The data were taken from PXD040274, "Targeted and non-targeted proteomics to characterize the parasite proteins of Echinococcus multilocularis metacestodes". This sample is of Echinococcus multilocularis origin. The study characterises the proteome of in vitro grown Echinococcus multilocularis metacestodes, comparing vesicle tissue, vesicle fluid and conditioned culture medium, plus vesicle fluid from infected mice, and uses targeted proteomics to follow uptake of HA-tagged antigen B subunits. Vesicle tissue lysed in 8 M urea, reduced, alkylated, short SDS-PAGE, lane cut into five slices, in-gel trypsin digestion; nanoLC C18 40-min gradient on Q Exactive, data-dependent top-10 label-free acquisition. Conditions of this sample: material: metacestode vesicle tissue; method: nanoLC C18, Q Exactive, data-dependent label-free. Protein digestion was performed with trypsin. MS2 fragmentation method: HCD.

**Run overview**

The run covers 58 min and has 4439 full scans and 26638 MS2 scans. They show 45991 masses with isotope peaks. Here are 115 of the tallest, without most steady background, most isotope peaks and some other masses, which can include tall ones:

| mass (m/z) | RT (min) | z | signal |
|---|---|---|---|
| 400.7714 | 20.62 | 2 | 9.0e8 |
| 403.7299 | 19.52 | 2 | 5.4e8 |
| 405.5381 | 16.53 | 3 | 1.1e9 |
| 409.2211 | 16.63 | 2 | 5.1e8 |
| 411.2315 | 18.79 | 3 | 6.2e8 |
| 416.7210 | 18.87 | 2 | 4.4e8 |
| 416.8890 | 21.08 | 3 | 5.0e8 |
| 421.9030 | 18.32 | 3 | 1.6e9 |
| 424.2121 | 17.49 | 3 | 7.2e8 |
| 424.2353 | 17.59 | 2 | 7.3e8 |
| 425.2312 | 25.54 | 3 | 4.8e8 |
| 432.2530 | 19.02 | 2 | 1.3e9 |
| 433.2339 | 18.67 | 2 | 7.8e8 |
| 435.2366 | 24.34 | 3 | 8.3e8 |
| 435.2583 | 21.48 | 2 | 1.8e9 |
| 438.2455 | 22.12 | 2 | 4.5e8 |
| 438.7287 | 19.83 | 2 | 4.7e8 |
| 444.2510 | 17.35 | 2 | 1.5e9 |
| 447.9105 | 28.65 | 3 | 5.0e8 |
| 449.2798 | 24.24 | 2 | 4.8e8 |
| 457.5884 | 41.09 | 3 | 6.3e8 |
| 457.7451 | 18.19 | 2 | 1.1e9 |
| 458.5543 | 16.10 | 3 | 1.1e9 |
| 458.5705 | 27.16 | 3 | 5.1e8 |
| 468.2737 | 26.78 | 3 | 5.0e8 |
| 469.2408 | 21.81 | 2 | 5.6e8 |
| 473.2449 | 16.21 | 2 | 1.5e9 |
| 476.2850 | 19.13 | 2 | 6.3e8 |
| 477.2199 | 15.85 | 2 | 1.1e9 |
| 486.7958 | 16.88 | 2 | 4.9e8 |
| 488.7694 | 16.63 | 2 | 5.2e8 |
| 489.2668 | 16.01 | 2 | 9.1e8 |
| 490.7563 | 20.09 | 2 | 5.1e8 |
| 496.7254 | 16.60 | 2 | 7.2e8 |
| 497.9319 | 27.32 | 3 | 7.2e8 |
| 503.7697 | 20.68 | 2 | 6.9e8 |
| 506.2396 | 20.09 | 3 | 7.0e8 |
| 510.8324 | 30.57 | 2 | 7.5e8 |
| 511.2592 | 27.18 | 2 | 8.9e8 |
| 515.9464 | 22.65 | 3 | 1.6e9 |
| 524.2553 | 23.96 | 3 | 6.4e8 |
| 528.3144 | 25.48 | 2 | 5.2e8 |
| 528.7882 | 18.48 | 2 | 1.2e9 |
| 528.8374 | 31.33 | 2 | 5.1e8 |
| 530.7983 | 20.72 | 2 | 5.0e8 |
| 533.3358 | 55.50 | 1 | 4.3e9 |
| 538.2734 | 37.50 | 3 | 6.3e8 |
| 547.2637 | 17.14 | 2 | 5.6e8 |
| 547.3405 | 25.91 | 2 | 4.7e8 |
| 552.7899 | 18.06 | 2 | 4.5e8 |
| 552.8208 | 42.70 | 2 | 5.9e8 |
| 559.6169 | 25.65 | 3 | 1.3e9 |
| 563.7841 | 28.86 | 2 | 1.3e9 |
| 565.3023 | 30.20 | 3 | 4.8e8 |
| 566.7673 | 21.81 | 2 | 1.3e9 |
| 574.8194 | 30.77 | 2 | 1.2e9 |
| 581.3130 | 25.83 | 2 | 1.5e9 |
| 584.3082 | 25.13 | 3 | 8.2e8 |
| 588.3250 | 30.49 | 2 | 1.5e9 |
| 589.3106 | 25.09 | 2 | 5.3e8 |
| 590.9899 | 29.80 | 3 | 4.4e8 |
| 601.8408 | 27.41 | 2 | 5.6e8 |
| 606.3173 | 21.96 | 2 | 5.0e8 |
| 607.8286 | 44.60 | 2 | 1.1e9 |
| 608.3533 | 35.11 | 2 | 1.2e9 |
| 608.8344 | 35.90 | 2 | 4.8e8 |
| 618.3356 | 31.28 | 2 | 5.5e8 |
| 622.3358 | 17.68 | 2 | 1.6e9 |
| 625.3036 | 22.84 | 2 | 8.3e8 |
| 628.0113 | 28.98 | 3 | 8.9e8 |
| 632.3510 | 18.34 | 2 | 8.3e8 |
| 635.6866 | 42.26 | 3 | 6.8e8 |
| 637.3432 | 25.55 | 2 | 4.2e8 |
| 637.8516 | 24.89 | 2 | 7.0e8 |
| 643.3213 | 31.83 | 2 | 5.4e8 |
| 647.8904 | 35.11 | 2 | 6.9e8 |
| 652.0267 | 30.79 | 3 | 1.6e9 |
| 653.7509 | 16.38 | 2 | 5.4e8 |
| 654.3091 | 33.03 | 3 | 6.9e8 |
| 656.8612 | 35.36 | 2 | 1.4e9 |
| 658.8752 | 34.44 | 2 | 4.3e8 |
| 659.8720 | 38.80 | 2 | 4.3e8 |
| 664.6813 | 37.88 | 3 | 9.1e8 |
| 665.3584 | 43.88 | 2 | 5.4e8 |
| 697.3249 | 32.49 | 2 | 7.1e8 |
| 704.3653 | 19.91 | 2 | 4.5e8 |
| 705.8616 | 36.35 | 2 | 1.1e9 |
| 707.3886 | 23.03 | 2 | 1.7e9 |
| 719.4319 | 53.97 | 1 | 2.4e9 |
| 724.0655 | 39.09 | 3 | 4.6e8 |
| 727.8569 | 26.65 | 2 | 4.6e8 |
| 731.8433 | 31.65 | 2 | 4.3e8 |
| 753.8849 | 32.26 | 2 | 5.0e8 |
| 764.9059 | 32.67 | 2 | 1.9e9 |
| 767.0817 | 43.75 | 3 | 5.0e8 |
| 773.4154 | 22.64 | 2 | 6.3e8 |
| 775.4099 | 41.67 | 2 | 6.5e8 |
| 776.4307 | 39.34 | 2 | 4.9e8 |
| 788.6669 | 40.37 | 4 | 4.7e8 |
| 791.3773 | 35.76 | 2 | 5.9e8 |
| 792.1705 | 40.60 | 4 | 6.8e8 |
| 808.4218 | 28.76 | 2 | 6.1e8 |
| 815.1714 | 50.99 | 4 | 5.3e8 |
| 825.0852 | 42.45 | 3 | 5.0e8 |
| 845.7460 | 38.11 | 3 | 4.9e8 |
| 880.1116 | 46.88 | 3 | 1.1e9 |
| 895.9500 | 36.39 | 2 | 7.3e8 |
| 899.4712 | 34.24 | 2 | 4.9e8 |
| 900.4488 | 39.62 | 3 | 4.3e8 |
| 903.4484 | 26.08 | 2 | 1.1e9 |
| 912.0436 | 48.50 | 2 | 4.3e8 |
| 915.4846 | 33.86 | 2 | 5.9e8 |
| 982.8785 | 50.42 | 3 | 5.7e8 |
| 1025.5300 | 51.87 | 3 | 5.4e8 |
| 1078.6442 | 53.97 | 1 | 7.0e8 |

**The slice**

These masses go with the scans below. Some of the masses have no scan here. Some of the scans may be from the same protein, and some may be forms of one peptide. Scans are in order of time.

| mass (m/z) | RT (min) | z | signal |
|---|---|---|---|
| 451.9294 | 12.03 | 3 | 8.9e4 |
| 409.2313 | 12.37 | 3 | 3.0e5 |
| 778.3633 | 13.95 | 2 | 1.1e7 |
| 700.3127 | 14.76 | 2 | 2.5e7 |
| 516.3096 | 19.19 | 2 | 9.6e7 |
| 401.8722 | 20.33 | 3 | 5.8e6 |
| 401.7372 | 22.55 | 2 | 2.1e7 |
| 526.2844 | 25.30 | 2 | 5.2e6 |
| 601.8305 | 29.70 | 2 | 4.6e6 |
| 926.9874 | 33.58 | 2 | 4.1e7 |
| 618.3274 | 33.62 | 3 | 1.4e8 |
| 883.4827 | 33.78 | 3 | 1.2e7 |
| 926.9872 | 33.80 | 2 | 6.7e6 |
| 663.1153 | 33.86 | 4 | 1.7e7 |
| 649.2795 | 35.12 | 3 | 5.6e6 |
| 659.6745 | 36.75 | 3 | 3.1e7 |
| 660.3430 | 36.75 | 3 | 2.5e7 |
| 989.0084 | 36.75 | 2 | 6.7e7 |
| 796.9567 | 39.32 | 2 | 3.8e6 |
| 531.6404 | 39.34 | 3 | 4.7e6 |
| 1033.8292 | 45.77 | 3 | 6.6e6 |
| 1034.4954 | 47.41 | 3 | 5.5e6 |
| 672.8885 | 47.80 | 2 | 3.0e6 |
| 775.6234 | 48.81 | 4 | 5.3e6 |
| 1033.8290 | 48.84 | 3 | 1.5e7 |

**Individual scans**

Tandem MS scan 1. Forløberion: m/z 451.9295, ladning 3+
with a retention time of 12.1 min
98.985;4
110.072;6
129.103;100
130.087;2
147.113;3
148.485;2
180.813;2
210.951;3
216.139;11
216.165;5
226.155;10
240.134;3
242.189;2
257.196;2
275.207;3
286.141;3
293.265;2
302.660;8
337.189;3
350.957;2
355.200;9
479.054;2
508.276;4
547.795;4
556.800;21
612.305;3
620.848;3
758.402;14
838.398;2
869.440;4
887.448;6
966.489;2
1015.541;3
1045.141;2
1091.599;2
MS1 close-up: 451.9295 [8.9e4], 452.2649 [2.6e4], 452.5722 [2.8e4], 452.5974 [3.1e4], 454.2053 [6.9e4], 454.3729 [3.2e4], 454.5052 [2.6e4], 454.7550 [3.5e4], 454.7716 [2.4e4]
Assigned peaks:
147.113 y(1)+ +K
275.207 y(2)+ +K
758.402 y(6)+
887.448 y(7)+ +E
1015.541 y(8)+ +K
508.276 y(8)++
556.800 y(9)++ +P
620.848 y(10)++ +K
242.189 b(2)+ +LK
129.103 y(1)-H2O+
130.087 y(1)-NH3+
257.196 y(2)-H2O+
869.440 y(7)-H2O+
547.795 y(9)-H2O++
337.189 internal PKE-H2O
355.200 internal PKE
Best match: LKPKEPEQEKK
Confidence: 99%

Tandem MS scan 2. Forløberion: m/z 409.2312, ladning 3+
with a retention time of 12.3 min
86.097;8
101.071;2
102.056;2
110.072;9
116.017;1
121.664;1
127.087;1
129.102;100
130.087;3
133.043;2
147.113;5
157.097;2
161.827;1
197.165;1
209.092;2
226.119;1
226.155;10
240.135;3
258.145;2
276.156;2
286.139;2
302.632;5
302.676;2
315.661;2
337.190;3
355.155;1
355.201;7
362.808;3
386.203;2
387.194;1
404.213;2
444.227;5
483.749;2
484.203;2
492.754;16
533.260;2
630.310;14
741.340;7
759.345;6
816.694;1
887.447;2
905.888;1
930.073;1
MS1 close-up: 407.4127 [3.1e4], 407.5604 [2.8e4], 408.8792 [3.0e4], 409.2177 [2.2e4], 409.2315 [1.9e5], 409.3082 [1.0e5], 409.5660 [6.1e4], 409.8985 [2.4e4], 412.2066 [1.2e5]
Compared with scan 1, the neutral mass is about 128.09 Da lighter. Shared peaks include that scan's y(1)+. Shifted by that mass, divided by the ion's charge: that scan's y(6)+ to 630.310 (y(5)+ here), y(7)+ to 759.345 (y(6)+ here), y(8)+ to 887.447 (y(7)+ here), y(8)++ to 444.227 (y(7)++ here), y(9)++ to 492.754 (y(8)++ here).
Assigned peaks:
147.113 y(1)+ +K
276.156 y(2)+ +E
404.213 y(3)+ +Q
533.260 y(4)+ +E
630.310 y(5)+ +P
315.661 y(5)++
759.345 y(6)+ +E
887.447 y(7)+ +K
444.227 y(7)++
492.754 y(8)++ +P
129.102 y(1)-H2O+
130.087 y(1)-NH3+
258.145 y(2)-H2O+
386.203 y(3)-H2O+
741.340 y(6)-H2O+
483.749 y(8)-H2O++
337.190 internal PKE-H2O
355.201 internal PKE
484.203 internal EPEQ
86.097 immonium L/I
101.071 immonium Q
102.056 immonium E
Best match: LKPKEPEQEK
Confidence: 99%

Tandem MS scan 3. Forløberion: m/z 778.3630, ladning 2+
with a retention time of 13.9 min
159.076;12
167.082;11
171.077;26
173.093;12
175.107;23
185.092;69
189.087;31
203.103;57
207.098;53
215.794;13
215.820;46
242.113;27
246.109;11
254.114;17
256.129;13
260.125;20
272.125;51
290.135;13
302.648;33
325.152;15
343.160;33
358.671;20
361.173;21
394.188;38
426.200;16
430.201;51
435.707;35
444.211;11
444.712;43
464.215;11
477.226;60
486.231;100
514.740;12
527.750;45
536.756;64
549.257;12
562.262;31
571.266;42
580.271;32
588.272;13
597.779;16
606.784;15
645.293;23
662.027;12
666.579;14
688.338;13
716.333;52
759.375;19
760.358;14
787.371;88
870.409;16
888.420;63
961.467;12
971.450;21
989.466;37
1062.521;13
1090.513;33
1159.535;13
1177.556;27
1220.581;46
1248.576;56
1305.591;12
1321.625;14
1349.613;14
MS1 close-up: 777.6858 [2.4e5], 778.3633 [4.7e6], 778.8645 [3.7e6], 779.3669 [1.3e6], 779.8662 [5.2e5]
Assigned peaks:
207.098 y(2)+ +TS
430.201 b(4)+
588.272 b(6)+ +SA
645.293 b(7)+ +G
716.333 b(8)+ +A
358.671 b(8)++
787.371 b(9)+ +A
394.188 b(9)++
888.420 b(10)+ +T
444.712 b(10)++
989.466 b(11)+ +T
1090.513 b(12)+ +T
1177.556 b(13)+ +S
1248.576 b(14)+ +A
1349.613 b(15)+ +T
189.087 y(2)-H2O+
290.135 y(3)-H2O+
361.173 y(4)-H2O+
549.257 y(6)-H2O+
870.409 b(10)-H2O+
435.707 b(10)-H2O++
971.450 b(11)-H2O+
486.231 b(11)-H2O++
536.756 b(12)-H2O++
1159.535 b(13)-H2O+
580.271 b(13)-H2O++
688.338 a(8)+
759.375 a(9)+
961.467 a(11)+
1062.521 a(12)+
1220.581 a(14)+
159.076 internal AS
173.093 internal AT
175.107 internal TT-CO
185.092 internal TT-H2O
203.103 internal TT
242.113 internal TSA-H2O
260.125 internal TSA
Best match: RASDSAGAATTTSATTS
Confidence: 99%

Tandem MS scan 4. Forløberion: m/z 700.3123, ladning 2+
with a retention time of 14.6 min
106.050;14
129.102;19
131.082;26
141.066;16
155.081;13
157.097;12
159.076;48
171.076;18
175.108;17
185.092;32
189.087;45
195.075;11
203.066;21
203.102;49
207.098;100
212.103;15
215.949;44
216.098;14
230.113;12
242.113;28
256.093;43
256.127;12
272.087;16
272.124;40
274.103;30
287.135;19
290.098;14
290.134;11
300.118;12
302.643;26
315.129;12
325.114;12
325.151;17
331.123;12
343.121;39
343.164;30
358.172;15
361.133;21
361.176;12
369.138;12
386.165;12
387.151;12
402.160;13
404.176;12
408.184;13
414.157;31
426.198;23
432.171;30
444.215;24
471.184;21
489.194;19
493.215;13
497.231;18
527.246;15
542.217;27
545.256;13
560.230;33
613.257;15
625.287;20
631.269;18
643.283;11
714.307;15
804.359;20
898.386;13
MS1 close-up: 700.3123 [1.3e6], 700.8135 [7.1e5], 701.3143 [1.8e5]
Relative to scan 3, this peptide measures about 156.10 Da lighter. Shared peaks include scan 3's y(2)+. Moved by the same mass: that scan's b(4)+ to 274.103 (b(3)+ here), b(6)+ to 432.171 (b(5)+ here), b(7)+ to 489.194 (b(6)+ here), b(8)+ to 560.230 (b(7)+ here), b(9)+ to 631.269 (b(8)+ here).
Assigned peaks:
106.050 y(1)+ +S
207.098 y(2)+ +T
159.076 b(2)+ +AS
274.103 b(3)+ +D
361.133 b(4)+ +S
432.171 b(5)+ +A
489.194 b(6)+ +G
560.230 b(7)+ +A
631.269 b(8)+ +A
189.087 y(2)-H2O+
290.134 y(3)-H2O+
361.176 y(4)-H2O+
141.066 b(2)-H2O+
256.093 b(3)-H2O+
343.121 b(4)-H2O+
471.184 b(6)-H2O+
542.217 b(7)-H2O+
613.257 b(8)-H2O+
714.307 b(9)-H2O+
131.082 a(2)+
404.176 a(5)+
175.108 internal TT-CO
185.092 internal TT-H2O
203.066 internal SD
203.102 internal TT
216.098 internal SAG
272.087 internal SDS-H2O
287.135 internal SAGA
290.098 internal SDS
331.123 internal DSAG
Best match: ASDSAGAATTTSATTS
Confidence: 99%

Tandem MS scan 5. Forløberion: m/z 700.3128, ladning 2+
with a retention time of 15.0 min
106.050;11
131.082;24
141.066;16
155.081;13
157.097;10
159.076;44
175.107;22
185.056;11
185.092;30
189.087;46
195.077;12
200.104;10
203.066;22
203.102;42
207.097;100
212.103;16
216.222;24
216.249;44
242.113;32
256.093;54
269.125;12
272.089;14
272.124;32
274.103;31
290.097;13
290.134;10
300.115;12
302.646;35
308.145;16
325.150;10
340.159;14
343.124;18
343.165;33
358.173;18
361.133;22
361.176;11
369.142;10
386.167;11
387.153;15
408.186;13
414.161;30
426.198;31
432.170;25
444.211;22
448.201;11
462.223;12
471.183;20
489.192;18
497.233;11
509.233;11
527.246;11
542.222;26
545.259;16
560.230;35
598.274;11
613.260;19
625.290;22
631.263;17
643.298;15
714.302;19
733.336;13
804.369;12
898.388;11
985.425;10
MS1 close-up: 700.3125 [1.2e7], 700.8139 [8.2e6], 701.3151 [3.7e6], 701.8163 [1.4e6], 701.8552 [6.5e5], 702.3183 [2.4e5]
The same precursor as scan 4 and at about the same time. The peaks in common include scan 4's b(3)+, b(4)+, b(5)+, b(6)+, b(7)+, b(8)+, y(1)+ and y(2)+.
Assigned peaks:
106.050 y(1)+ +S
207.097 y(2)+ +T
308.145 y(3)+ +T
159.076 b(2)+ +AS
274.103 b(3)+ +D
361.133 b(4)+ +S
432.170 b(5)+ +A
489.192 b(6)+ +G
560.230 b(7)+ +A
631.263 b(8)+ +A
189.087 y(2)-H2O+
290.134 y(3)-H2O+
448.201 y(5)-H2O+
141.066 b(2)-H2O+
256.093 b(3)-H2O+
343.124 b(4)-H2O+
414.161 b(5)-H2O+
471.183 b(6)-H2O+
542.222 b(7)-H2O+
613.260 b(8)-H2O+
714.302 b(9)-H2O+
131.082 a(2)+
175.107 internal TT-CO
185.056 internal SD-H2O
185.092 internal TT-H2O
200.104 internal AGA
203.066 internal SD
203.102 internal TT
272.089 internal SDS-H2O
290.097 internal SDS
Best match: ASDSAGAATTTSATTS
Confidence: 99%

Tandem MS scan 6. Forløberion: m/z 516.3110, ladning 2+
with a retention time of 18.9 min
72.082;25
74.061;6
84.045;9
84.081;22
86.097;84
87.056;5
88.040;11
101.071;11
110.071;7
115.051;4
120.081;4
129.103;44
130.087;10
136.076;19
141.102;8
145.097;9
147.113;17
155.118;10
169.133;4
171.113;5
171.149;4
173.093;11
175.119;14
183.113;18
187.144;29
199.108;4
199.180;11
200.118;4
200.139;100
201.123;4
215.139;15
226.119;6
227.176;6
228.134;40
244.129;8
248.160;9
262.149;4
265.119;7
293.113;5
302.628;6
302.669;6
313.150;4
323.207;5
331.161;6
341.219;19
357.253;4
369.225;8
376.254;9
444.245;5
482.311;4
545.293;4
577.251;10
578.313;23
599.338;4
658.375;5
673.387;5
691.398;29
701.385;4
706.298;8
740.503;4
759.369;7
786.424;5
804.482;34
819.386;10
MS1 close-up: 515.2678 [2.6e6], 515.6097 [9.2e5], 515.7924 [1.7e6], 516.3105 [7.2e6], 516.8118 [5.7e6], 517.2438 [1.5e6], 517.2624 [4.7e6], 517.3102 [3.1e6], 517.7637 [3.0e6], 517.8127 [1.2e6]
Assigned peaks:
147.113 y(1)+ +K
248.160 y(2)+ +T
376.254 y(3)+ +K
578.313 y(5)+ +SD
691.398 y(6)+ +L
804.482 y(7)+ +L
228.134 b(2)+ +NL
341.219 b(3)+ +L
129.103 y(1)-H2O+
130.087 y(1)-NH3+
673.387 y(6)-H2O+
323.207 b(3)-H2O+
87.056 a(1)+
200.139 a(2)+
183.113 internal LS-H2O
199.180 internal LL-CO
201.123 internal LS
227.176 internal LL
244.129 internal DK
313.150 internal SDK-H2O
331.161 internal SDK
444.245 internal LSDK
74.061 immonium T
84.081 immonium K-NH3
86.097 immonium L/I
88.040 immonium D
Best match: NLLLSDKTK
Confidence: 99%

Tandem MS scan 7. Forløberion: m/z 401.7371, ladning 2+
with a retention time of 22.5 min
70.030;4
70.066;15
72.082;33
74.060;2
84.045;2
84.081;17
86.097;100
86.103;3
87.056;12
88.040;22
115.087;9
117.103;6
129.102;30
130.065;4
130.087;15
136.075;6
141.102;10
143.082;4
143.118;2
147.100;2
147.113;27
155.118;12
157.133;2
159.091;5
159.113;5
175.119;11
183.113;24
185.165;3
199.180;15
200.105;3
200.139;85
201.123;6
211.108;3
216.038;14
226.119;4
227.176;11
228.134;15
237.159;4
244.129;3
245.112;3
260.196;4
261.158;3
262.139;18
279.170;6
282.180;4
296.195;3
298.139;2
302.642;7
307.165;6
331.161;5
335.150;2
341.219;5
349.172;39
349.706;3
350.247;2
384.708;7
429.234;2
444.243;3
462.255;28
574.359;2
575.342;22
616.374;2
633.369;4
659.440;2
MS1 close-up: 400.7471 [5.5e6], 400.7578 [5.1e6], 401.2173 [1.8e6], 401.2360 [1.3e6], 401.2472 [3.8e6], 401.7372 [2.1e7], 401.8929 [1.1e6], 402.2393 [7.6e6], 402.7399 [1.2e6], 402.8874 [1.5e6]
Against scan 6, this peptide measures about 229.15 Da lighter. The peaks in common include scan 6's b(2)+, b(3)+ and y(1)+. Moved by the same mass: scan 6's y(5)+ to 349.172 (y(3)+ here), y(6)+ to 462.255 (y(4)+ here), y(7)+ to 575.342 (y(5)+ here).
Assigned peaks:
147.113 y(1)+ +K
262.139 y(2)+ +D
349.172 y(3)+ +S
462.255 y(4)+ +L
575.342 y(5)+ +L
228.134 b(2)+ +NL
341.219 b(3)+ +L
129.102 y(1)-H2O+
130.087 y(1)-NH3+
244.129 y(2)-H2O+
245.112 y(2)-NH3+
331.161 y(3)-H2O+
444.243 y(4)-H2O+
279.170 y(5)-H2O++
211.108 b(2)-NH3+
87.056 a(1)+
200.139 a(2)+
183.113 internal LS-H2O
199.180 internal LL-CO
201.123 internal LS
227.176 internal LL
429.234 internal LLSD
84.081 immonium K-NH3
86.097 immonium L/I
88.040 immonium D
Best match: NLLLSDK
Confidence: 75%
Not ruled out: NILLSDK [25%]
These differ only by I and L, which have the same mass.

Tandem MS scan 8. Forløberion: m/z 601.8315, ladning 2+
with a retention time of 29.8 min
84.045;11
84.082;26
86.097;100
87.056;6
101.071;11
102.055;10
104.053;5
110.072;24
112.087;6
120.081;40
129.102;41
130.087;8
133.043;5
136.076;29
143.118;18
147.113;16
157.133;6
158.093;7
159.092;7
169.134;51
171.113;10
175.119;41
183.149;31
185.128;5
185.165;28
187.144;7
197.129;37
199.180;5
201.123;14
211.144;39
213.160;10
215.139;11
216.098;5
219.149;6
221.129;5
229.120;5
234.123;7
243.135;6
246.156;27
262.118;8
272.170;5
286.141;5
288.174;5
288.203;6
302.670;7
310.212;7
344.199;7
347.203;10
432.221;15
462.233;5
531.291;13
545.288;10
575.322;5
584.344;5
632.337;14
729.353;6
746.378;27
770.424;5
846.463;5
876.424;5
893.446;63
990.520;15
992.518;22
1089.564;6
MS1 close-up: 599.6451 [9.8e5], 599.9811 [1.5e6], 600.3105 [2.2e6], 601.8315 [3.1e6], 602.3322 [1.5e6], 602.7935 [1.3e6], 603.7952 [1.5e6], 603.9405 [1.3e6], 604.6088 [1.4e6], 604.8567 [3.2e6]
Assigned peaks:
175.119 y(1)+ +R
246.156 y(2)+ +A
432.221 y(4)+ +GE
531.291 y(5)+ +V
632.337 y(6)+ +T
746.378 y(7)+ +N
893.446 y(8)+ +F
992.518 y(9)+ +V
1089.564 y(10)+ +P
545.288 y(10)++
211.144 b(2)+ +LP
310.212 b(3)+ +V
158.093 y(1)-NH3+
729.353 y(7)-NH3+
876.424 y(8)-NH3+
183.149 a(2)+
169.134 internal PV-CO
197.129 internal PV
201.123 internal TV
216.098 internal NT
234.123 internal FN-CO
262.118 internal FN
286.141 internal VGE
344.199 internal PVF
462.233 internal VFNT
84.045 immonium E-H2O
86.097 immonium L/I
87.056 immonium N
102.055 immonium E
112.087 immonium R-NH3
120.081 immonium F
Best match: LPVFNTVGEAR
Confidence: 99%

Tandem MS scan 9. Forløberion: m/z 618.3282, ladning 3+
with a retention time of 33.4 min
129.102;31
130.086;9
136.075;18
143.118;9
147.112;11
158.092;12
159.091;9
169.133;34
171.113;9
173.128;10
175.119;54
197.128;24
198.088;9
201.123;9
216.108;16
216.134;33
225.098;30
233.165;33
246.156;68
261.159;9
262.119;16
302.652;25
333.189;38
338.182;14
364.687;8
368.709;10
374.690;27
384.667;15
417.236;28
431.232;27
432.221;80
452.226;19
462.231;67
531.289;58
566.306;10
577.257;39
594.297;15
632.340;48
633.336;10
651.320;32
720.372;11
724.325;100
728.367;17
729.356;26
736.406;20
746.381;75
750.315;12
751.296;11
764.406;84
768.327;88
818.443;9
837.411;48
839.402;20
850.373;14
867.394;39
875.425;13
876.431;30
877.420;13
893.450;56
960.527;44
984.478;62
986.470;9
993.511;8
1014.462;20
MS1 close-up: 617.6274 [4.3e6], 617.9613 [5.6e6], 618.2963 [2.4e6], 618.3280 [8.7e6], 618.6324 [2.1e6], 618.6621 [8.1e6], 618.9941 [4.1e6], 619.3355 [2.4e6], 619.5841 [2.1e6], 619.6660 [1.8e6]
Against scan 8, this peptide measures about 650.31 Da heavier. The peaks in common include scan 8's y(1)+, y(2)+, y(4)+, y(5)+, y(6)+, y(7)+ and y(8)+. Shifted by that mass: that scan's b(3)+ to 960.527 (b(10)+ here).
Assigned peaks:
175.119 y(1)+ +R
246.156 y(2)+ +A
432.221 y(4)+ +GE
531.289 y(5)+ +V
632.340 y(6)+ +T
746.381 y(7)+ +N
893.450 y(8)+ +F
594.297 b(6)+
651.320 b(7)+ +G
764.406 b(8)+ +L
431.232 b(9)++ +P
960.527 b(10)+ +V
158.092 y(1)-NH3+
728.367 y(7)-H2O+
729.356 y(7)-NH3+
364.687 y(7)-H2O++
225.098 b(3)-H2O+
566.306 a(6)+
736.406 a(8)+
143.118 internal LG-CO
169.133 internal PV-CO
171.113 internal LG
173.128 internal TV-CO
197.128 internal PV
201.123 internal TV
262.119 internal FN
Best match: GGQTHLGLPVFNTVGEAR
Confidence: 99%
Another precursor seems to contribute: HSLNSNDVFIFDEGTR (3+, m/z 617.63): y(3)+ 333.189, b(3)+ 338.182, b(4)+ 452.226, y(4)+ 462.231, y(5)+ 577.257, y(6)+ 724.325, b(7)+ 768.327, y(7)+ 837.411, b(8)+ 867.394, y(8)+ 984.478, b(9)+ 1014.462

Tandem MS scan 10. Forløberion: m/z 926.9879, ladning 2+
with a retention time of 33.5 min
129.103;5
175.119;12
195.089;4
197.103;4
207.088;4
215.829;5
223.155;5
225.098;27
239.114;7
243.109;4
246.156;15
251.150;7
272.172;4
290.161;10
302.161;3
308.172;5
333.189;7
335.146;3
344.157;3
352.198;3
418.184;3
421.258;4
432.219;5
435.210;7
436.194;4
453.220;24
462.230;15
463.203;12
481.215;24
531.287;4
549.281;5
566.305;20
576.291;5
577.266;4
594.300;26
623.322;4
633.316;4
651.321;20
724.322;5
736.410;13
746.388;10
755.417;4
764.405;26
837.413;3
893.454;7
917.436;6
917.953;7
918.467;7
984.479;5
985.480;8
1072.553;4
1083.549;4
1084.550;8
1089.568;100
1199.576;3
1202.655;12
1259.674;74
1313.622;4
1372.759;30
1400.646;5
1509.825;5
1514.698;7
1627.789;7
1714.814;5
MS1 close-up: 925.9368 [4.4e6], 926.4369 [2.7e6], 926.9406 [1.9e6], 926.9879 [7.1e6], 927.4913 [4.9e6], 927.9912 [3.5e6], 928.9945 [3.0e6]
The same neutral mass as scan 9, at another charge and at about the same time. The peaks in common include scan 9's b(6)+, b(7)+, b(8)+, y(1)+, y(2)+, y(4)+, y(5)+ and y(8)+.
Assigned peaks:
175.119 y(1)+ +R
246.156 y(2)+ +A
432.219 y(4)+ +GE
531.287 y(5)+ +V
893.454 y(8)+ +FNT
1089.568 y(10)+ +PV
1202.655 y(11)+ +L
1259.674 y(12)+ +G
1372.759 y(13)+ +L
1509.825 y(14)+ +H
755.417 y(14)++
243.109 b(3)+ +GGQ
344.157 b(4)+ +T
481.215 b(5)+ +H
594.300 b(6)+ +L
651.321 b(7)+ +G
764.405 b(8)+ +L
1072.553 y(10)-NH3+
225.098 b(3)-H2O+
463.203 b(5)-H2O+
576.291 b(6)-H2O+
633.316 b(7)-H2O+
453.220 a(5)+
566.305 a(6)+
623.322 a(7)+
736.410 a(8)+
918.467 precursor-NH3++
223.155 internal HL-CO
239.114 internal TH
251.150 internal HL
308.172 internal HLG
352.198 internal THL
421.258 internal HLGL
Best match: GGQTHLGLPVFNTVGEAR
Confidence: 99%
Another precursor seems to contribute: HSLNSNDVFIFDEGTR (2+, m/z 925.94): y(3)+ 333.189, y(4)+ 462.230, y(6)+ 724.322, y(7)+ 837.413, y(8)+ 984.479, y(9)+ 1083.549

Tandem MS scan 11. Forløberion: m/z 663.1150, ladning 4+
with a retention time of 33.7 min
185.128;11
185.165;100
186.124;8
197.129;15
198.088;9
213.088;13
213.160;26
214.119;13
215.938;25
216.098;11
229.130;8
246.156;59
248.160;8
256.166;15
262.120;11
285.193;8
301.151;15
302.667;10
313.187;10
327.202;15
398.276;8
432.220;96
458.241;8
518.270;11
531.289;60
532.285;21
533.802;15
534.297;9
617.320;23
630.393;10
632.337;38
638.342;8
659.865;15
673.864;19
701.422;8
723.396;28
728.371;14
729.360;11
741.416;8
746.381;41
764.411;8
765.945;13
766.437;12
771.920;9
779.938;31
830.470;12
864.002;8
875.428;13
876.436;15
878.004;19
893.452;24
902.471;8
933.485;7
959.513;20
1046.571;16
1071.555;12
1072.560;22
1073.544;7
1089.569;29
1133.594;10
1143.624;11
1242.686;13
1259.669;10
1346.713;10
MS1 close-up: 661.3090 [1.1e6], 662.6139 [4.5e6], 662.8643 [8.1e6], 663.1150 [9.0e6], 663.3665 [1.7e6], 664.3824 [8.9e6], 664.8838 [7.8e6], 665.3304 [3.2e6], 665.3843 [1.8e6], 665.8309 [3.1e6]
Assigned peaks:
246.156 y(2)+ +AR
432.220 y(4)+ +GE
531.289 y(5)+ +V
632.337 y(6)+ +T
746.381 y(7)+ +N
893.452 y(8)+ +F
1089.569 y(10)+ +PV
1259.669 y(12)+ +GL
213.160 b(2)+ +LV
327.202 b(4)+ +GG
638.342 b(14)++
723.396 b(16)++ +LG
779.938 b(17)++ +L
878.004 b(19)++ +PV
229.130 y(2)-NH3+
728.371 y(7)-H2O+
729.360 y(7)-NH3+
875.428 y(8)-H2O+
1071.555 y(10)-H2O+
185.165 a(2)+
186.124 internal GK
197.129 internal PV
198.088 internal NT-H2O
214.119 internal VGG
216.098 internal NT
262.120 internal FN
301.151 internal GGVS
313.187 internal VGGV
458.241 internal PVFN
876.436 y(8)-H2O+ isotope
1072.560 y(10)-H2O+ isotope
Best match: LVGGVSPGKGGQTHLGLPVFNTVGEAR at M+2
Confidence: 90%

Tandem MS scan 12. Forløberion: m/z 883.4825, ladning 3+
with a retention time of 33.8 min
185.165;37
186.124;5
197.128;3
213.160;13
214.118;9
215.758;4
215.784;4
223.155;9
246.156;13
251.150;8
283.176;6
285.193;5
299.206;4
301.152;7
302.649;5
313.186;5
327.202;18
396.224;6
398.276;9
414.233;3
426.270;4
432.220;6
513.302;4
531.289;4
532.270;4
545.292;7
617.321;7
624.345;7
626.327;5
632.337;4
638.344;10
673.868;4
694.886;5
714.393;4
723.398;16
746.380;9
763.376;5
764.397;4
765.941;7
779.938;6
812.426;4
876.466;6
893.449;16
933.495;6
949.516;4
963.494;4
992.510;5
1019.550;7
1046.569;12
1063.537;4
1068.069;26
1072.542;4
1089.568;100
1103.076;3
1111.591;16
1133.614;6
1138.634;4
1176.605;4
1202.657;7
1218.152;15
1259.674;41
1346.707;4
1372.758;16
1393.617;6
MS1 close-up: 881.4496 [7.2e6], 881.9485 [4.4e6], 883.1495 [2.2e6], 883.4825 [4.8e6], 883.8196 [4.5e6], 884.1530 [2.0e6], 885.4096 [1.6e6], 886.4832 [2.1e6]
Assigned peaks:
246.156 y(2)+ +AR
432.220 y(4)+ +GE
531.289 y(5)+ +V
632.337 y(6)+ +T
746.380 y(7)+ +N
893.449 y(8)+ +F
992.510 y(9)+ +V
1089.568 y(10)+ +P
545.292 y(10)++
1202.657 y(11)+ +L
1259.674 y(12)+ +G
1372.758 y(13)+ +L
1019.550 y(20)++
1068.069 y(21)++ +P
1111.591 y(22)++ +S
1218.152 y(25)++ +GGV
812.426 y(25)+++
213.160 b(2)+ +LV
327.202 b(4)+ +GG
426.270 b(5)+ +V
513.302 b(6)+ +S
638.344 b(14)++
694.886 b(15)++ +L
723.398 b(16)++ +G
779.938 b(17)++ +L
1072.542 y(10)-NH3+
1103.076 y(22)-NH3++
714.393 b(16)-H2O++
185.165 a(2)+
299.206 a(4)+
398.276 a(5)+
186.124 internal GK
197.128 internal PV
214.118 internal VGG
223.155 internal HL-CO
251.150 internal HL
283.176 internal PGK
301.152 internal GGVS
313.186 internal VGGV
Best match: LVGGVSPGKGGQTHLGLPVFNTVGEAR at M+1
Confidence: 99%

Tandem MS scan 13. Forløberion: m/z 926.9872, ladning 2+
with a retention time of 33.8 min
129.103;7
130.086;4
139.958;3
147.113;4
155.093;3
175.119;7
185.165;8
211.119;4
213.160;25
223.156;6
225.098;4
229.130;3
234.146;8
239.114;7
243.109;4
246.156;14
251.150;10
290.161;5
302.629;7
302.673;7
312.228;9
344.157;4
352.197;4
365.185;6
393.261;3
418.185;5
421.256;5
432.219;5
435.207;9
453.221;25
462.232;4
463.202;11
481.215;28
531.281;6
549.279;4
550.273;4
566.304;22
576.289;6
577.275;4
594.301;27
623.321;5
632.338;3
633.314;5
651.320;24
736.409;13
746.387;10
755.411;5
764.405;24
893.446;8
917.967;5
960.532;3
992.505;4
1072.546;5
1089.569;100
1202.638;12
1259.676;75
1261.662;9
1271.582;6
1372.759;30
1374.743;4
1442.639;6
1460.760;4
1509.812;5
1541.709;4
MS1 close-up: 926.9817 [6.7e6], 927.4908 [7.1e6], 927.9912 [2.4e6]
The same precursor as scan 10 and at about the same time. Shared peaks include scan 10's y(4)+, y(8)+, y(10)+, y(11)+, y(12)+, y(13)+, y(14)+ and y(14)++.
Assigned peaks:
175.119 y(1)+ +R
246.156 y(2)+ +A
432.219 y(4)+ +GE
632.338 y(6)+ +TV
746.387 y(7)+ +N
893.446 y(8)+ +F
992.505 y(9)+ +V
1089.569 y(10)+ +P
1202.638 y(11)+ +L
1259.676 y(12)+ +G
1372.759 y(13)+ +L
1509.812 y(14)+ +H
755.411 y(14)++
243.109 b(3)+ +GGQ
344.157 b(4)+ +T
481.215 b(5)+ +H
594.301 b(6)+ +L
651.320 b(7)+ +G
764.405 b(8)+ +L
960.532 b(10)+ +PV
229.130 y(2)-NH3+
1072.546 y(10)-NH3+
225.098 b(3)-H2O+
463.202 b(5)-H2O+
576.289 b(6)-H2O+
577.275 b(6)-NH3+
633.314 b(7)-H2O+
1460.760 b(15)-H2O+
453.221 a(5)+
566.304 a(6)+
736.409 a(8)+
211.119 internal TH-CO
223.156 internal HL-CO
239.114 internal TH
251.150 internal HL
352.197 internal THL
421.256 internal HLGL
462.232 internal VFNT
Best match: GGQTHLGLPVFNTVGEAR
Confidence: 99%

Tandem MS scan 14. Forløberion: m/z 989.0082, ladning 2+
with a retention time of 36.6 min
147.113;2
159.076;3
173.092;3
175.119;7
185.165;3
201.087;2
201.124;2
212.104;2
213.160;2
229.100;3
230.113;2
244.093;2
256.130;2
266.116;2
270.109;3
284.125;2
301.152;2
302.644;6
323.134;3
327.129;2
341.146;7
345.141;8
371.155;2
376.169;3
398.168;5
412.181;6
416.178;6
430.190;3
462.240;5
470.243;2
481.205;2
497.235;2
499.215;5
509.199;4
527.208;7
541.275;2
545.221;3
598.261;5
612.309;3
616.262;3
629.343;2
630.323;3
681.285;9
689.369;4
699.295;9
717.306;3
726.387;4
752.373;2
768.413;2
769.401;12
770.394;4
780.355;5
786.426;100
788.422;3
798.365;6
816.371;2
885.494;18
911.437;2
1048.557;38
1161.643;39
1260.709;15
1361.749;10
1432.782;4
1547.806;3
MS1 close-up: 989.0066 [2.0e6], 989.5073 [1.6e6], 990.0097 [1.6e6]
Assigned peaks:
175.119 y(1)+ +R
689.369 y(6)+
786.426 y(7)+ +P
885.494 y(8)+ +V
1048.557 y(9)+ +Y
1161.643 y(10)+ +I
1260.709 y(11)+ +V
1361.749 y(12)+ +T
1432.782 y(13)+ +A
1547.806 y(14)+ +D
201.087 b(2)+ +EA
430.190 b(5)+ +TGA
545.221 b(6)+ +D
616.262 b(7)+ +A
717.306 b(8)+ +T
816.371 b(9)+ +V
769.401 y(7)-NH3+
284.125 b(3)-H2O+
341.146 b(4)-H2O+
412.181 b(5)-H2O+
527.208 b(6)-H2O+
699.295 b(8)-H2O+
798.365 b(9)-H2O+
911.437 b(10)-H2O+
173.092 a(2)+
159.076 internal TG
185.165 internal VI-CO
201.124 internal TV
212.104 internal ATG-H2O
213.160 internal VI
230.113 internal ATG
244.093 internal GAD
301.152 internal ATGA
345.141 internal TGAD
470.243 internal PPQF
541.275 internal PPQFA
Best match: EATGADATVIYVPPQFAAR
Confidence: 99%

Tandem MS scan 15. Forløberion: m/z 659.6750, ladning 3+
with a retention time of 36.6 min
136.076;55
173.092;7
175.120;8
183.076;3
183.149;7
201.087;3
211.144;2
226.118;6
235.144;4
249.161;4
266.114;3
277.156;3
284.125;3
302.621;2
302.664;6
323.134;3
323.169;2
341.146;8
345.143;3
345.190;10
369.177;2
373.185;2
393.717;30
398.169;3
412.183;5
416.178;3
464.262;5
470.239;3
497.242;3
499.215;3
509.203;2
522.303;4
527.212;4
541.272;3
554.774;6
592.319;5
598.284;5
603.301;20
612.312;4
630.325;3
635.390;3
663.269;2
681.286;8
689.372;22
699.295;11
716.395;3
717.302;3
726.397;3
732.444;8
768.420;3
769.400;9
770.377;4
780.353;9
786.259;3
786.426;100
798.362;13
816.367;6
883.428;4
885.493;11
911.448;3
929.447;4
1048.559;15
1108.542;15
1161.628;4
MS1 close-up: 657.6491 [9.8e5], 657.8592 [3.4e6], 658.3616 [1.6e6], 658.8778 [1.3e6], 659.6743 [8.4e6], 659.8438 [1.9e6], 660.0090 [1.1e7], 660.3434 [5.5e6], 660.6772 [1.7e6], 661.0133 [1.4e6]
The same neutral mass as scan 14, in a different charge state and at about the same time. The peaks in common include scan 14's b(8)+, b(9)+, y(1)+, y(6)+, y(7)+, y(8)+, y(9)+ and y(10)+.
Assigned peaks:
175.120 y(1)+ +R
464.262 y(4)+ +FAA
592.319 y(5)+ +Q
689.372 y(6)+ +P
345.190 y(6)++
786.426 y(7)+ +P
393.717 y(7)++
885.493 y(8)+ +V
1048.559 y(9)+ +Y
1161.628 y(10)+ +I
201.087 b(2)+ +EA
717.302 b(8)+
816.367 b(9)+ +V
929.447 b(10)+ +I
769.400 y(7)-NH3+
183.076 b(2)-H2O+
284.125 b(3)-H2O+
341.146 b(4)-H2O+
412.183 b(5)-H2O+
527.212 b(6)-H2O+
699.295 b(8)-H2O+
798.362 b(9)-H2O+
911.448 b(10)-H2O+
173.092 a(2)+
226.118 internal PQ
249.161 internal IY-CO
277.156 internal IY
323.169 internal PPQ
373.185 internal PQF
470.239 internal PPQF
541.272 internal PPQFA
612.312 internal PPQFAA
136.076 immonium Y
Best match: EATGADATVIYVPPQFAAR
Confidence: 99%

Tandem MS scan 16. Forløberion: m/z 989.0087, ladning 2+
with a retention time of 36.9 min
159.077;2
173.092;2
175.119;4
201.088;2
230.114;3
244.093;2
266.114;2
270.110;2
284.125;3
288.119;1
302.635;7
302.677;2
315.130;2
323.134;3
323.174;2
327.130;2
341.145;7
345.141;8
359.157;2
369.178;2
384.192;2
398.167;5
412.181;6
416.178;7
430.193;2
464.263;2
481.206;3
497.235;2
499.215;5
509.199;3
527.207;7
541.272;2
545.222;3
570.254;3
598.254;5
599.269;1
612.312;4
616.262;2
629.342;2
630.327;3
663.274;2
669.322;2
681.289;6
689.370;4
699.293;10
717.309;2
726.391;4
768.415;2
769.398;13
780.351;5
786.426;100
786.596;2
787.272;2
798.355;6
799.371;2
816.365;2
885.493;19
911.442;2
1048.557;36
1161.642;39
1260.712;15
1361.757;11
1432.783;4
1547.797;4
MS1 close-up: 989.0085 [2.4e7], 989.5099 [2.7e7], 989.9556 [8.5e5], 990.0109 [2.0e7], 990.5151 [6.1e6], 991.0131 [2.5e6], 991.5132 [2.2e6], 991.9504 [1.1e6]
The same neutral mass as scan 15, in a different charge state and at about the same time. Recurring here: that scan's b(9)+, y(1)+, y(4)+, y(6)+, y(7)+, y(8)+, y(9)+ and y(10)+.
Assigned peaks:
175.119 y(1)+ +R
464.263 y(4)+ +FAA
689.370 y(6)+ +PQ
786.426 y(7)+ +P
885.493 y(8)+ +V
1048.557 y(9)+ +Y
1161.642 y(10)+ +I
1260.712 y(11)+ +V
1361.757 y(12)+ +T
1432.783 y(13)+ +A
1547.797 y(14)+ +D
201.088 b(2)+ +EA
359.157 b(4)+ +TG
430.193 b(5)+ +A
545.222 b(6)+ +D
616.262 b(7)+ +A
717.309 b(8)+ +T
816.365 b(9)+ +V
769.398 y(7)-NH3+
284.125 b(3)-H2O+
341.145 b(4)-H2O+
412.181 b(5)-H2O+
527.207 b(6)-H2O+
598.254 b(7)-H2O+
699.293 b(8)-H2O+
798.355 b(9)-H2O+
911.442 b(10)-H2O+
173.092 a(2)+
159.077 internal TG
230.114 internal ATG
244.093 internal GAD
270.110 internal DAT-H2O
288.119 internal DAT
315.130 internal GADA
323.174 internal PPQ
345.141 internal TGAD
612.312 internal PPQFAA
Best match: EATGADATVIYVPPQFAAR
Confidence: 99%

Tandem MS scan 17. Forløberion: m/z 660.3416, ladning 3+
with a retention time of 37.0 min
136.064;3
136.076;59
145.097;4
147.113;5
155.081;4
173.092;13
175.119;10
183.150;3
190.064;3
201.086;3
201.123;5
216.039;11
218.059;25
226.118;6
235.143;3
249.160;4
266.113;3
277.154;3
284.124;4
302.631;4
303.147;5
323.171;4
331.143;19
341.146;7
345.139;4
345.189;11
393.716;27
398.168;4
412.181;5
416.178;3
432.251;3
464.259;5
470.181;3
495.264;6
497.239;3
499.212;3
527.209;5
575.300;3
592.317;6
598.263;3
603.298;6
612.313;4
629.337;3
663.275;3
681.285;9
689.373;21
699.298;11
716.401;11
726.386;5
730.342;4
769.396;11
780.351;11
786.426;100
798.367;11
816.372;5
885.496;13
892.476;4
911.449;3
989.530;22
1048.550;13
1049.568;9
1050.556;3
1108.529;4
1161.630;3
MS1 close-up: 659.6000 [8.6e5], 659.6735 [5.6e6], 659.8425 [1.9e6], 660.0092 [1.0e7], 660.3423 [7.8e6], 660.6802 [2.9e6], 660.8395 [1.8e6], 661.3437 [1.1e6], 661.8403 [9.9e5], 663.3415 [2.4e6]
Assigned peaks:
175.119 y(1)+ +R
464.259 y(4)+ +FAA
592.317 y(5)+ +Q
689.373 y(6)+ +P
345.189 y(6)++
786.426 y(7)+ +P
393.716 y(7)++
885.496 y(8)+ +V
1048.550 y(9)+ +Y
1161.630 y(10)+ +I
201.086 b(2)+ +EA
816.372 b(9)+
575.300 y(5)-NH3+
769.396 y(7)-NH3+
284.124 b(3)-H2O+
341.146 b(4)-H2O+
412.181 b(5)-H2O+
527.209 b(6)-H2O+
699.298 b(8)-H2O+
798.367 b(9)-H2O+
911.449 b(10)-H2O+
173.092 a(2)+
201.123 internal TV
226.118 internal PQ
249.160 internal IY-CO
277.154 internal IY
323.171 internal PPQ
345.139 internal TGAD
612.313 internal PPQFAA
136.076 immonium Y
Best match: EATGADATVIYVPPQFAAR at M+2
Confidence: 99%

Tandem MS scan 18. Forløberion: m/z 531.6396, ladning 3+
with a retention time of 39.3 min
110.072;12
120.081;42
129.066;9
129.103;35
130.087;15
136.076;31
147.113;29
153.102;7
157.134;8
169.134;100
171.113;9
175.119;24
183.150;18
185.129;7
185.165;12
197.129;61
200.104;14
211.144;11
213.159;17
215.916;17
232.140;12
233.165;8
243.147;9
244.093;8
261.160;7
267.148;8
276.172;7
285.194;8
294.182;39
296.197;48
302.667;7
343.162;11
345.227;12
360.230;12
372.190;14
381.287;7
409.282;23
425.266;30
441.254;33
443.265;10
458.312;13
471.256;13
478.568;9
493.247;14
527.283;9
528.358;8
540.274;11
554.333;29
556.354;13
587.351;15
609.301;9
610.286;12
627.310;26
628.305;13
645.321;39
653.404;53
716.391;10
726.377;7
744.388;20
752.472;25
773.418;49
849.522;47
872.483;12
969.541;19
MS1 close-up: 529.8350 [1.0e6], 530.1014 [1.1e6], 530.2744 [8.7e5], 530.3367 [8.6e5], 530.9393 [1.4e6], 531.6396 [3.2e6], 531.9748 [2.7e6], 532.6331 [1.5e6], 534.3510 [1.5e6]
Assigned peaks:
147.113 y(1)+ +K
294.182 y(2)+ +F
441.254 y(3)+ +F
554.333 y(4)+ +L
653.404 y(5)+ +V
752.472 y(6)+ +V
849.522 y(7)+ +P
425.266 y(7)++
243.147 b(2)+ +KN
372.190 b(3)+ +E
471.256 b(4)+ +V
645.321 b(6)+ +SS
744.388 b(7)+ +V
129.103 y(1)-H2O+
130.087 y(1)-NH3+
276.172 y(2)-H2O+
540.274 b(5)-H2O+
627.310 b(6)-H2O+
726.377 b(7)-H2O+
443.265 a(4)+
716.391 a(7)+
296.197 internal VPV
343.162 internal NEV
360.230 internal VLF
409.282 internal PVVL
556.354 internal PVVLF
120.081 immonium F
Best match: KNEVSSVPVVLFFK
Confidence: 99%

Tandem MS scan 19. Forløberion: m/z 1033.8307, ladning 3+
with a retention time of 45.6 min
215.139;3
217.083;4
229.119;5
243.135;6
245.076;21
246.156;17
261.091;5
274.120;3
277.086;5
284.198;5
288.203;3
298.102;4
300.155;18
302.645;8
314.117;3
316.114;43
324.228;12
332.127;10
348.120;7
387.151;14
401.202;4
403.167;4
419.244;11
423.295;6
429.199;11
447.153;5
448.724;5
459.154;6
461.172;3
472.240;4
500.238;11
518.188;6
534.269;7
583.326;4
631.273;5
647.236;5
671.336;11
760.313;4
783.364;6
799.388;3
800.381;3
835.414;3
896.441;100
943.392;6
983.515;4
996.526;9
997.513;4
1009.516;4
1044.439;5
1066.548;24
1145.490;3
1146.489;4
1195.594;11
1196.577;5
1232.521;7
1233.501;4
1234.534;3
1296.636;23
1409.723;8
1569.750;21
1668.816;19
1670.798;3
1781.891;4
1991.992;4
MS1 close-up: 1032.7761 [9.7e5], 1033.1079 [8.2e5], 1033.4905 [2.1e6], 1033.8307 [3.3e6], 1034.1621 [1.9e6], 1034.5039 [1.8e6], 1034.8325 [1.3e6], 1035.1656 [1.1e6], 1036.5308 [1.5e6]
Assigned peaks:
288.203 y(2)+ +IR
419.244 y(3)+ +M
534.269 y(4)+ +D
671.336 y(5)+ +H
799.388 y(6)+ +Q
896.441 y(7)+ +P
448.724 y(7)++
1009.516 y(8)+ +I
1066.548 y(9)+ +G
1195.594 y(10)+ +E
1296.636 y(11)+ +T
1409.723 y(12)+ +I
1569.750 y(13)+ +C(cam)
1668.816 y(14)+ +V
1781.891 y(15)+ +I
996.526 y(17)++ +PL
300.155 b(3)+ +AID
429.199 b(4)+ +E
500.238 b(5)+ +A
631.273 b(6)+ +M
760.313 b(7)+ +E
401.202 a(4)+
472.240 a(5)+
215.139 internal IT
217.083 internal DE-CO
229.119 internal ID
245.076 internal DE
261.091 internal ME
274.120 internal C(cam)I
277.086 internal EM(ox)
298.102 internal DEA-H2O
314.117 internal EAM-H2O
316.114 internal DEA
324.228 internal PLI
332.127 internal EAM
348.120 internal AEM(ox)
403.167 internal AMEA
423.295 internal PLIV
447.153 internal DEAM
461.172 internal EAME
583.326 internal PLIVC(cam)
Best match: AIDEAMEAEM(ox)PLIVC(cam)ITEGIPQHDMIR at M+1
Confidence: 95%

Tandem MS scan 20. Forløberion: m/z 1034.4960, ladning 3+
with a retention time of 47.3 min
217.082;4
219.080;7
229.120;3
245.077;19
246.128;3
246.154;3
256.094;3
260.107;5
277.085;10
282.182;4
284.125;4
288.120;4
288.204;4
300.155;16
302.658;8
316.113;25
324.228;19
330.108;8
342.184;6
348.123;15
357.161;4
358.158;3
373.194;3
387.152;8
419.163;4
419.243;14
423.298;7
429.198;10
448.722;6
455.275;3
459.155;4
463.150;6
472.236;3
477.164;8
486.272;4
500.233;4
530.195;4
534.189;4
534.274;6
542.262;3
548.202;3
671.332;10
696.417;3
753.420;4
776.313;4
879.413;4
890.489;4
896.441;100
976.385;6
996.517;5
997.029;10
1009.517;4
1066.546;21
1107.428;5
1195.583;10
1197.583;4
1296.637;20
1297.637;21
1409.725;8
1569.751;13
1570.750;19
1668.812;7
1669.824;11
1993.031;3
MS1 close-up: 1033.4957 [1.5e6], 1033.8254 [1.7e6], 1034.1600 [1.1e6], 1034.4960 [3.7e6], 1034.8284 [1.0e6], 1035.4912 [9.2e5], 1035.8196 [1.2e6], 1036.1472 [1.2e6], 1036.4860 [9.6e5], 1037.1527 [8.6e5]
Assigned peaks:
288.204 y(2)+ +IR
419.243 y(3)+ +M
534.274 y(4)+ +D
671.332 y(5)+ +H
896.441 y(7)+ +PQ
448.722 y(7)++
1009.517 y(8)+ +I
1066.546 y(9)+ +G
1195.583 y(10)+ +E
1296.637 y(11)+ +T
1409.725 y(12)+ +I
1569.751 y(13)+ +C(cam)
1668.812 y(14)+ +V
996.517 y(17)++ +PLI
300.155 b(3)+ +AID
429.198 b(4)+ +E
500.233 b(5)+ +A
776.313 b(7)+ +M(ox)E
976.385 b(9)+ +AE
1107.428 b(10)+ +M
879.413 y(7)-NH3+
217.082 internal DE-CO
219.080 internal AM(ox)
229.120 internal ID
245.077 internal DE
260.107 internal VC(cam)
277.085 internal M(ox)E
288.120 internal TEG
316.113 internal DEA
324.228 internal PLI
342.184 internal MPL
348.123 internal EAM(ox)
358.158 internal IDE
419.163 internal AM(ox)EA
423.298 internal PLIV
463.150 internal DEAM(ox)
477.164 internal EAM(ox)E
486.272 internal LIVC(cam)
1297.637 y(11)+ isotope
1570.750 y(13)+ isotope
1669.824 y(14)+ isotope
Best match: AIDEAM(ox)EAEMPLIVC(cam)ITEGIPQHDMIR at M+3
Confidence: 98%

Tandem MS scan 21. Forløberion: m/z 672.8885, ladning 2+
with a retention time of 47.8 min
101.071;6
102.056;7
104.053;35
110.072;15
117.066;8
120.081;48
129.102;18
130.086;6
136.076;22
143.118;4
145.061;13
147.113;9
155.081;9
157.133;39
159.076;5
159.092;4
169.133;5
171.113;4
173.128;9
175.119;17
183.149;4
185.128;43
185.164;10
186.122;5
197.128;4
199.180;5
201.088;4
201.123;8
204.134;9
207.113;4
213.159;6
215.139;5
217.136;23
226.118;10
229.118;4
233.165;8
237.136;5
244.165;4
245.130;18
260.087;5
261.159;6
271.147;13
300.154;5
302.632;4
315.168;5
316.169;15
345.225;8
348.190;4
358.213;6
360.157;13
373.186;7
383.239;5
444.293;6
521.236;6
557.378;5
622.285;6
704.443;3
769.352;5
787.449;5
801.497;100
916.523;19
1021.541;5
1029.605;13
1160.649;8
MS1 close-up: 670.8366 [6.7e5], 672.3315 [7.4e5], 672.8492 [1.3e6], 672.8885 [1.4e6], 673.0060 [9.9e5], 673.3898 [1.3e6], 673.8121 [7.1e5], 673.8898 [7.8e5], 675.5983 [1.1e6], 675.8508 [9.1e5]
Assigned peaks:
175.119 y(1)+ +R
345.225 y(3)+ +GL
444.293 y(4)+ +V
557.378 y(5)+ +L
704.443 y(6)+ +F
801.497 y(7)+ +P
916.523 y(8)+ +D
1029.605 y(9)+ +L
1160.649 y(10)+ +M
185.128 b(2)+ +AL
316.169 b(3)+ +M
157.133 a(2)+
143.118 internal GL-CO
171.113 internal GL
185.164 internal LV-CO
201.123 internal LD-CO
213.159 internal LV
217.136 internal LM-CO
229.118 internal LD
233.165 internal FL-CO
245.130 internal LM
261.159 internal FL
358.213 internal LML
360.157 internal MLD
104.053 immonium M
120.081 immonium F
Best match: ALMLDPFLVGLR
Confidence: 99%

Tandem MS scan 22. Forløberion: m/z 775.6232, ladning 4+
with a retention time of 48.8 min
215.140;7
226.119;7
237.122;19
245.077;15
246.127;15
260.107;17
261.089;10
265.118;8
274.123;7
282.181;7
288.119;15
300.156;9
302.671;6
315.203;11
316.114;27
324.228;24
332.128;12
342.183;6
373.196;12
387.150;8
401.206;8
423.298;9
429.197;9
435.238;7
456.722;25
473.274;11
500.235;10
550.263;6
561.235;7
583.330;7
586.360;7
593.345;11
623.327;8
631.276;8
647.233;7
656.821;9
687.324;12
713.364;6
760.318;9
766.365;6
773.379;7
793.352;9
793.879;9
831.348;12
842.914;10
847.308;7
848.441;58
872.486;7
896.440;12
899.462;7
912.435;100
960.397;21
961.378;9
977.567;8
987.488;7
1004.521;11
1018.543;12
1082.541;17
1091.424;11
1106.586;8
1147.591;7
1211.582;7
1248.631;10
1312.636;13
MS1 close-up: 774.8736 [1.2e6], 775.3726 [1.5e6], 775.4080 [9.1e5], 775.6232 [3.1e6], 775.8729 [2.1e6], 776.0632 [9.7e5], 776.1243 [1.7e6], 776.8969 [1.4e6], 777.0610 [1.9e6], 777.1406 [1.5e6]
Assigned peaks:
435.238 y(3)+ +M(ox)IR
550.263 y(4)+ +D
687.324 y(5)+ +H
912.435 y(7)+ +PQ
456.722 y(7)++
1082.541 y(9)+ +GI
1211.582 y(10)+ +E
1312.636 y(11)+ +T
656.821 y(11)++
713.364 y(12)++ +I
842.914 y(14)++ +VC(cam)
1004.521 y(17)++ +PLI
300.156 b(3)+ +AID
429.197 b(4)+ +E
500.235 b(5)+ +A
631.276 b(6)+ +M
760.318 b(7)+ +E
831.348 b(8)+ +A
960.397 b(9)+ +E
623.327 y(5)-CH4SO+
848.441 y(7)-CH4SO+
1018.543 y(9)-CH4SO+
1147.591 y(10)-CH4SO+
1248.631 y(11)-CH4SO+
401.206 a(4)+
288.119 internal TEG
316.114 internal DEA
324.228 internal PLI
332.128 internal EAM
342.183 internal MPL
423.298 internal PLIV
583.330 internal PLIVC(cam)
Best match: AIDEAMEAEMPLIVC(cam)ITEGIPQHDM(ox)IR at M+1
Confidence: 99%

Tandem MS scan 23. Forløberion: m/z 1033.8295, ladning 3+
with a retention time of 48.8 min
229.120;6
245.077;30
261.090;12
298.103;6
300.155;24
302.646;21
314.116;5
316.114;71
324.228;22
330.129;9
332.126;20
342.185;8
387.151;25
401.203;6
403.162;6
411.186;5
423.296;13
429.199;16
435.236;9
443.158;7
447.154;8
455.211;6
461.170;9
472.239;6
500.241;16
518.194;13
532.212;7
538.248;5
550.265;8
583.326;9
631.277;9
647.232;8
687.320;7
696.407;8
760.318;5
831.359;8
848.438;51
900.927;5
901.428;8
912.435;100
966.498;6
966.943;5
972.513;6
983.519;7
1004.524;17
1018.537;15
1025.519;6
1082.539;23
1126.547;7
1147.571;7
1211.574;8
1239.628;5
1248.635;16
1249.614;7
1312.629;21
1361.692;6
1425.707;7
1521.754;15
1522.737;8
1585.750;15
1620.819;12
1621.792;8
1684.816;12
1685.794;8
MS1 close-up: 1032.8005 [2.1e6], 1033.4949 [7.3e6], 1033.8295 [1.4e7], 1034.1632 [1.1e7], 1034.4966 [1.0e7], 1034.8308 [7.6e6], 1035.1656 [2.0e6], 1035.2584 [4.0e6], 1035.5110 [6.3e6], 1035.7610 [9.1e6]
Assigned peaks:
435.236 y(3)+ +M(ox)IR
550.265 y(4)+ +D
687.320 y(5)+ +H
912.435 y(7)+ +PQ
1025.519 y(8)+ +I
1082.539 y(9)+ +G
1211.574 y(10)+ +E
1312.629 y(11)+ +T
1425.707 y(12)+ +I
1585.750 y(13)+ +C(cam)
1684.816 y(14)+ +V
1004.524 y(17)++ +PLI
300.155 b(3)+ +AID
429.199 b(4)+ +E
500.241 b(5)+ +A
631.277 b(6)+ +M
760.318 b(7)+ +E
831.359 b(8)+ +A
848.438 y(7)-CH4SO+
1018.537 y(9)-CH4SO+
1248.635 y(11)-CH4SO+
1521.754 y(13)-CH4SO+
1620.819 y(14)-CH4SO+
411.186 b(4)-H2O+
401.203 a(4)+
472.239 a(5)+
298.103 internal DEA-H2O
314.116 internal EAM-H2O
316.114 internal DEA
324.228 internal PLI
330.129 internal EAE
332.126 internal EAM
342.185 internal MPL
403.162 internal AMEA
423.296 internal PLIV
447.154 internal DEAM
461.170 internal EAME
583.326 internal PLIVC(cam)
696.407 internal PLIVC(cam)I
Best match: AIDEAMEAEMPLIVC(cam)ITEGIPQHDM(ox)IR at M+1
Confidence: 99%

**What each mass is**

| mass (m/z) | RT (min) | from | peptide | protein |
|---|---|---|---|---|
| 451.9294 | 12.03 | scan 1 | LKPKEPEQEKK | Synaptic vesicle membrane protein VAT 1 (A0A068YH49) |
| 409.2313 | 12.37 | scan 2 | LKPKEPEQEK | Synaptic vesicle membrane protein VAT 1 (A0A068YH49) |
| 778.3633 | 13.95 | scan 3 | RASDSAGAATTTSATTS | Synaptic vesicle membrane protein VAT 1 (A0A068YH49) |
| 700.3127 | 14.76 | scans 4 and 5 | ASDSAGAATTTSATTS | Synaptic vesicle membrane protein VAT 1 (A0A068YH49) |
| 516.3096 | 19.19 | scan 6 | NLLLSDKTK | Succinate--CoA ligase [ADP/GDP-forming] subunit alpha, mitochondrial (A0A068XYV5) |
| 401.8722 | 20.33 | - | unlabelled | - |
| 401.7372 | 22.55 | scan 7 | NLLLSDK (I or L uncertain) | Succinate--CoA ligase [ADP/GDP-forming] subunit alpha, mitochondrial (A0A068XYV5) |
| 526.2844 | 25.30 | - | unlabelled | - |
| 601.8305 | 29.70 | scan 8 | LPVFNTVGEAR | Succinate--CoA ligase [ADP/GDP-forming] subunit alpha, mitochondrial (A0A068XYV5) |
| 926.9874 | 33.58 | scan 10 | GGQTHLGLPVFNTVGEAR | Succinate--CoA ligase [ADP/GDP-forming] subunit alpha, mitochondrial (A0A068XYV5) |
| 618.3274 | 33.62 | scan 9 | GGQTHLGLPVFNTVGEAR | Succinate--CoA ligase [ADP/GDP-forming] subunit alpha, mitochondrial (A0A068XYV5) |
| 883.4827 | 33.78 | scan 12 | LVGGVSPGKGGQTHLGLPVFNTVGEAR at M+1 | Succinate--CoA ligase [ADP/GDP-forming] subunit alpha, mitochondrial (A0A068XYV5) |
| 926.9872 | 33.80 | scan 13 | GGQTHLGLPVFNTVGEAR | Succinate--CoA ligase [ADP/GDP-forming] subunit alpha, mitochondrial (A0A068XYV5) |
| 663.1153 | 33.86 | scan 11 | LVGGVSPGKGGQTHLGLPVFNTVGEAR at M+2 | Succinate--CoA ligase [ADP/GDP-forming] subunit alpha, mitochondrial (A0A068XYV5) |
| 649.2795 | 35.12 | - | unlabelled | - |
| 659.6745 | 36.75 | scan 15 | EATGADATVIYVPPQFAAR | Succinate--CoA ligase [ADP/GDP-forming] subunit alpha, mitochondrial (A0A068XYV5) |
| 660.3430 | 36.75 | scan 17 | EATGADATVIYVPPQFAAR at M+2 | Succinate--CoA ligase [ADP/GDP-forming] subunit alpha, mitochondrial (A0A068XYV5) |
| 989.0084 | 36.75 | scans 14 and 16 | EATGADATVIYVPPQFAAR | Succinate--CoA ligase [ADP/GDP-forming] subunit alpha, mitochondrial (A0A068XYV5) |
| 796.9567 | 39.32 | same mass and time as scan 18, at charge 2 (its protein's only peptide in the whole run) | KNEVSSVPVVLFFK | Glutaredoxin 3 (A0A087W0D3) (rests on one peptide) |
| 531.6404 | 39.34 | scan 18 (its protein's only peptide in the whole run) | KNEVSSVPVVLFFK | Glutaredoxin 3 (A0A087W0D3) (rests on one peptide) |
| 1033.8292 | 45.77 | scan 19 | AIDEAMEAEM(ox)PLIVC(cam)ITEGIPQHDMIR at M+1 | Succinate--CoA ligase [ADP/GDP-forming] subunit alpha, mitochondrial (A0A068XYV5) |
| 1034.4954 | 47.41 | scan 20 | AIDEAM(ox)EAEMPLIVC(cam)ITEGIPQHDMIR at M+3 | Succinate--CoA ligase [ADP/GDP-forming] subunit alpha, mitochondrial (A0A068XYV5) |
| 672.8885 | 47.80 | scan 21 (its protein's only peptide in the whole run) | ALMLDPFLVGLR | Amidohydrolase 2 (A0A068XTM9) (rests on one peptide) |
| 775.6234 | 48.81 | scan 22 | AIDEAMEAEMPLIVC(cam)ITEGIPQHDM(ox)IR at M+1 | Succinate--CoA ligase [ADP/GDP-forming] subunit alpha, mitochondrial (A0A068XYV5) |
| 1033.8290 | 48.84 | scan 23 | AIDEAMEAEMPLIVC(cam)ITEGIPQHDM(ox)IR at M+1 | Succinate--CoA ligase [ADP/GDP-forming] subunit alpha, mitochondrial (A0A068XYV5) |

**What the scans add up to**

- Scans 1, 2, 3, 4 and 5: 4 peptides of Synaptic vesicle membrane protein VAT 1 (EmuJ_000935200, A0A068YH49). These scans cover residues 401-411 and 422-438 of its 438 residues.
- Scans 6, 7, 8, 9, 10, 11, 12, 13, 14, 15, 16, 17, 19, 20, 22 and 23: 7 peptides of Succinate--CoA ligase [ADP/GDP-forming] subunit alpha, mitochondrial (EmuJ_001199000, A0A068XYV5). These scans cover residues 28-36 and 61-133 of its 356 residues.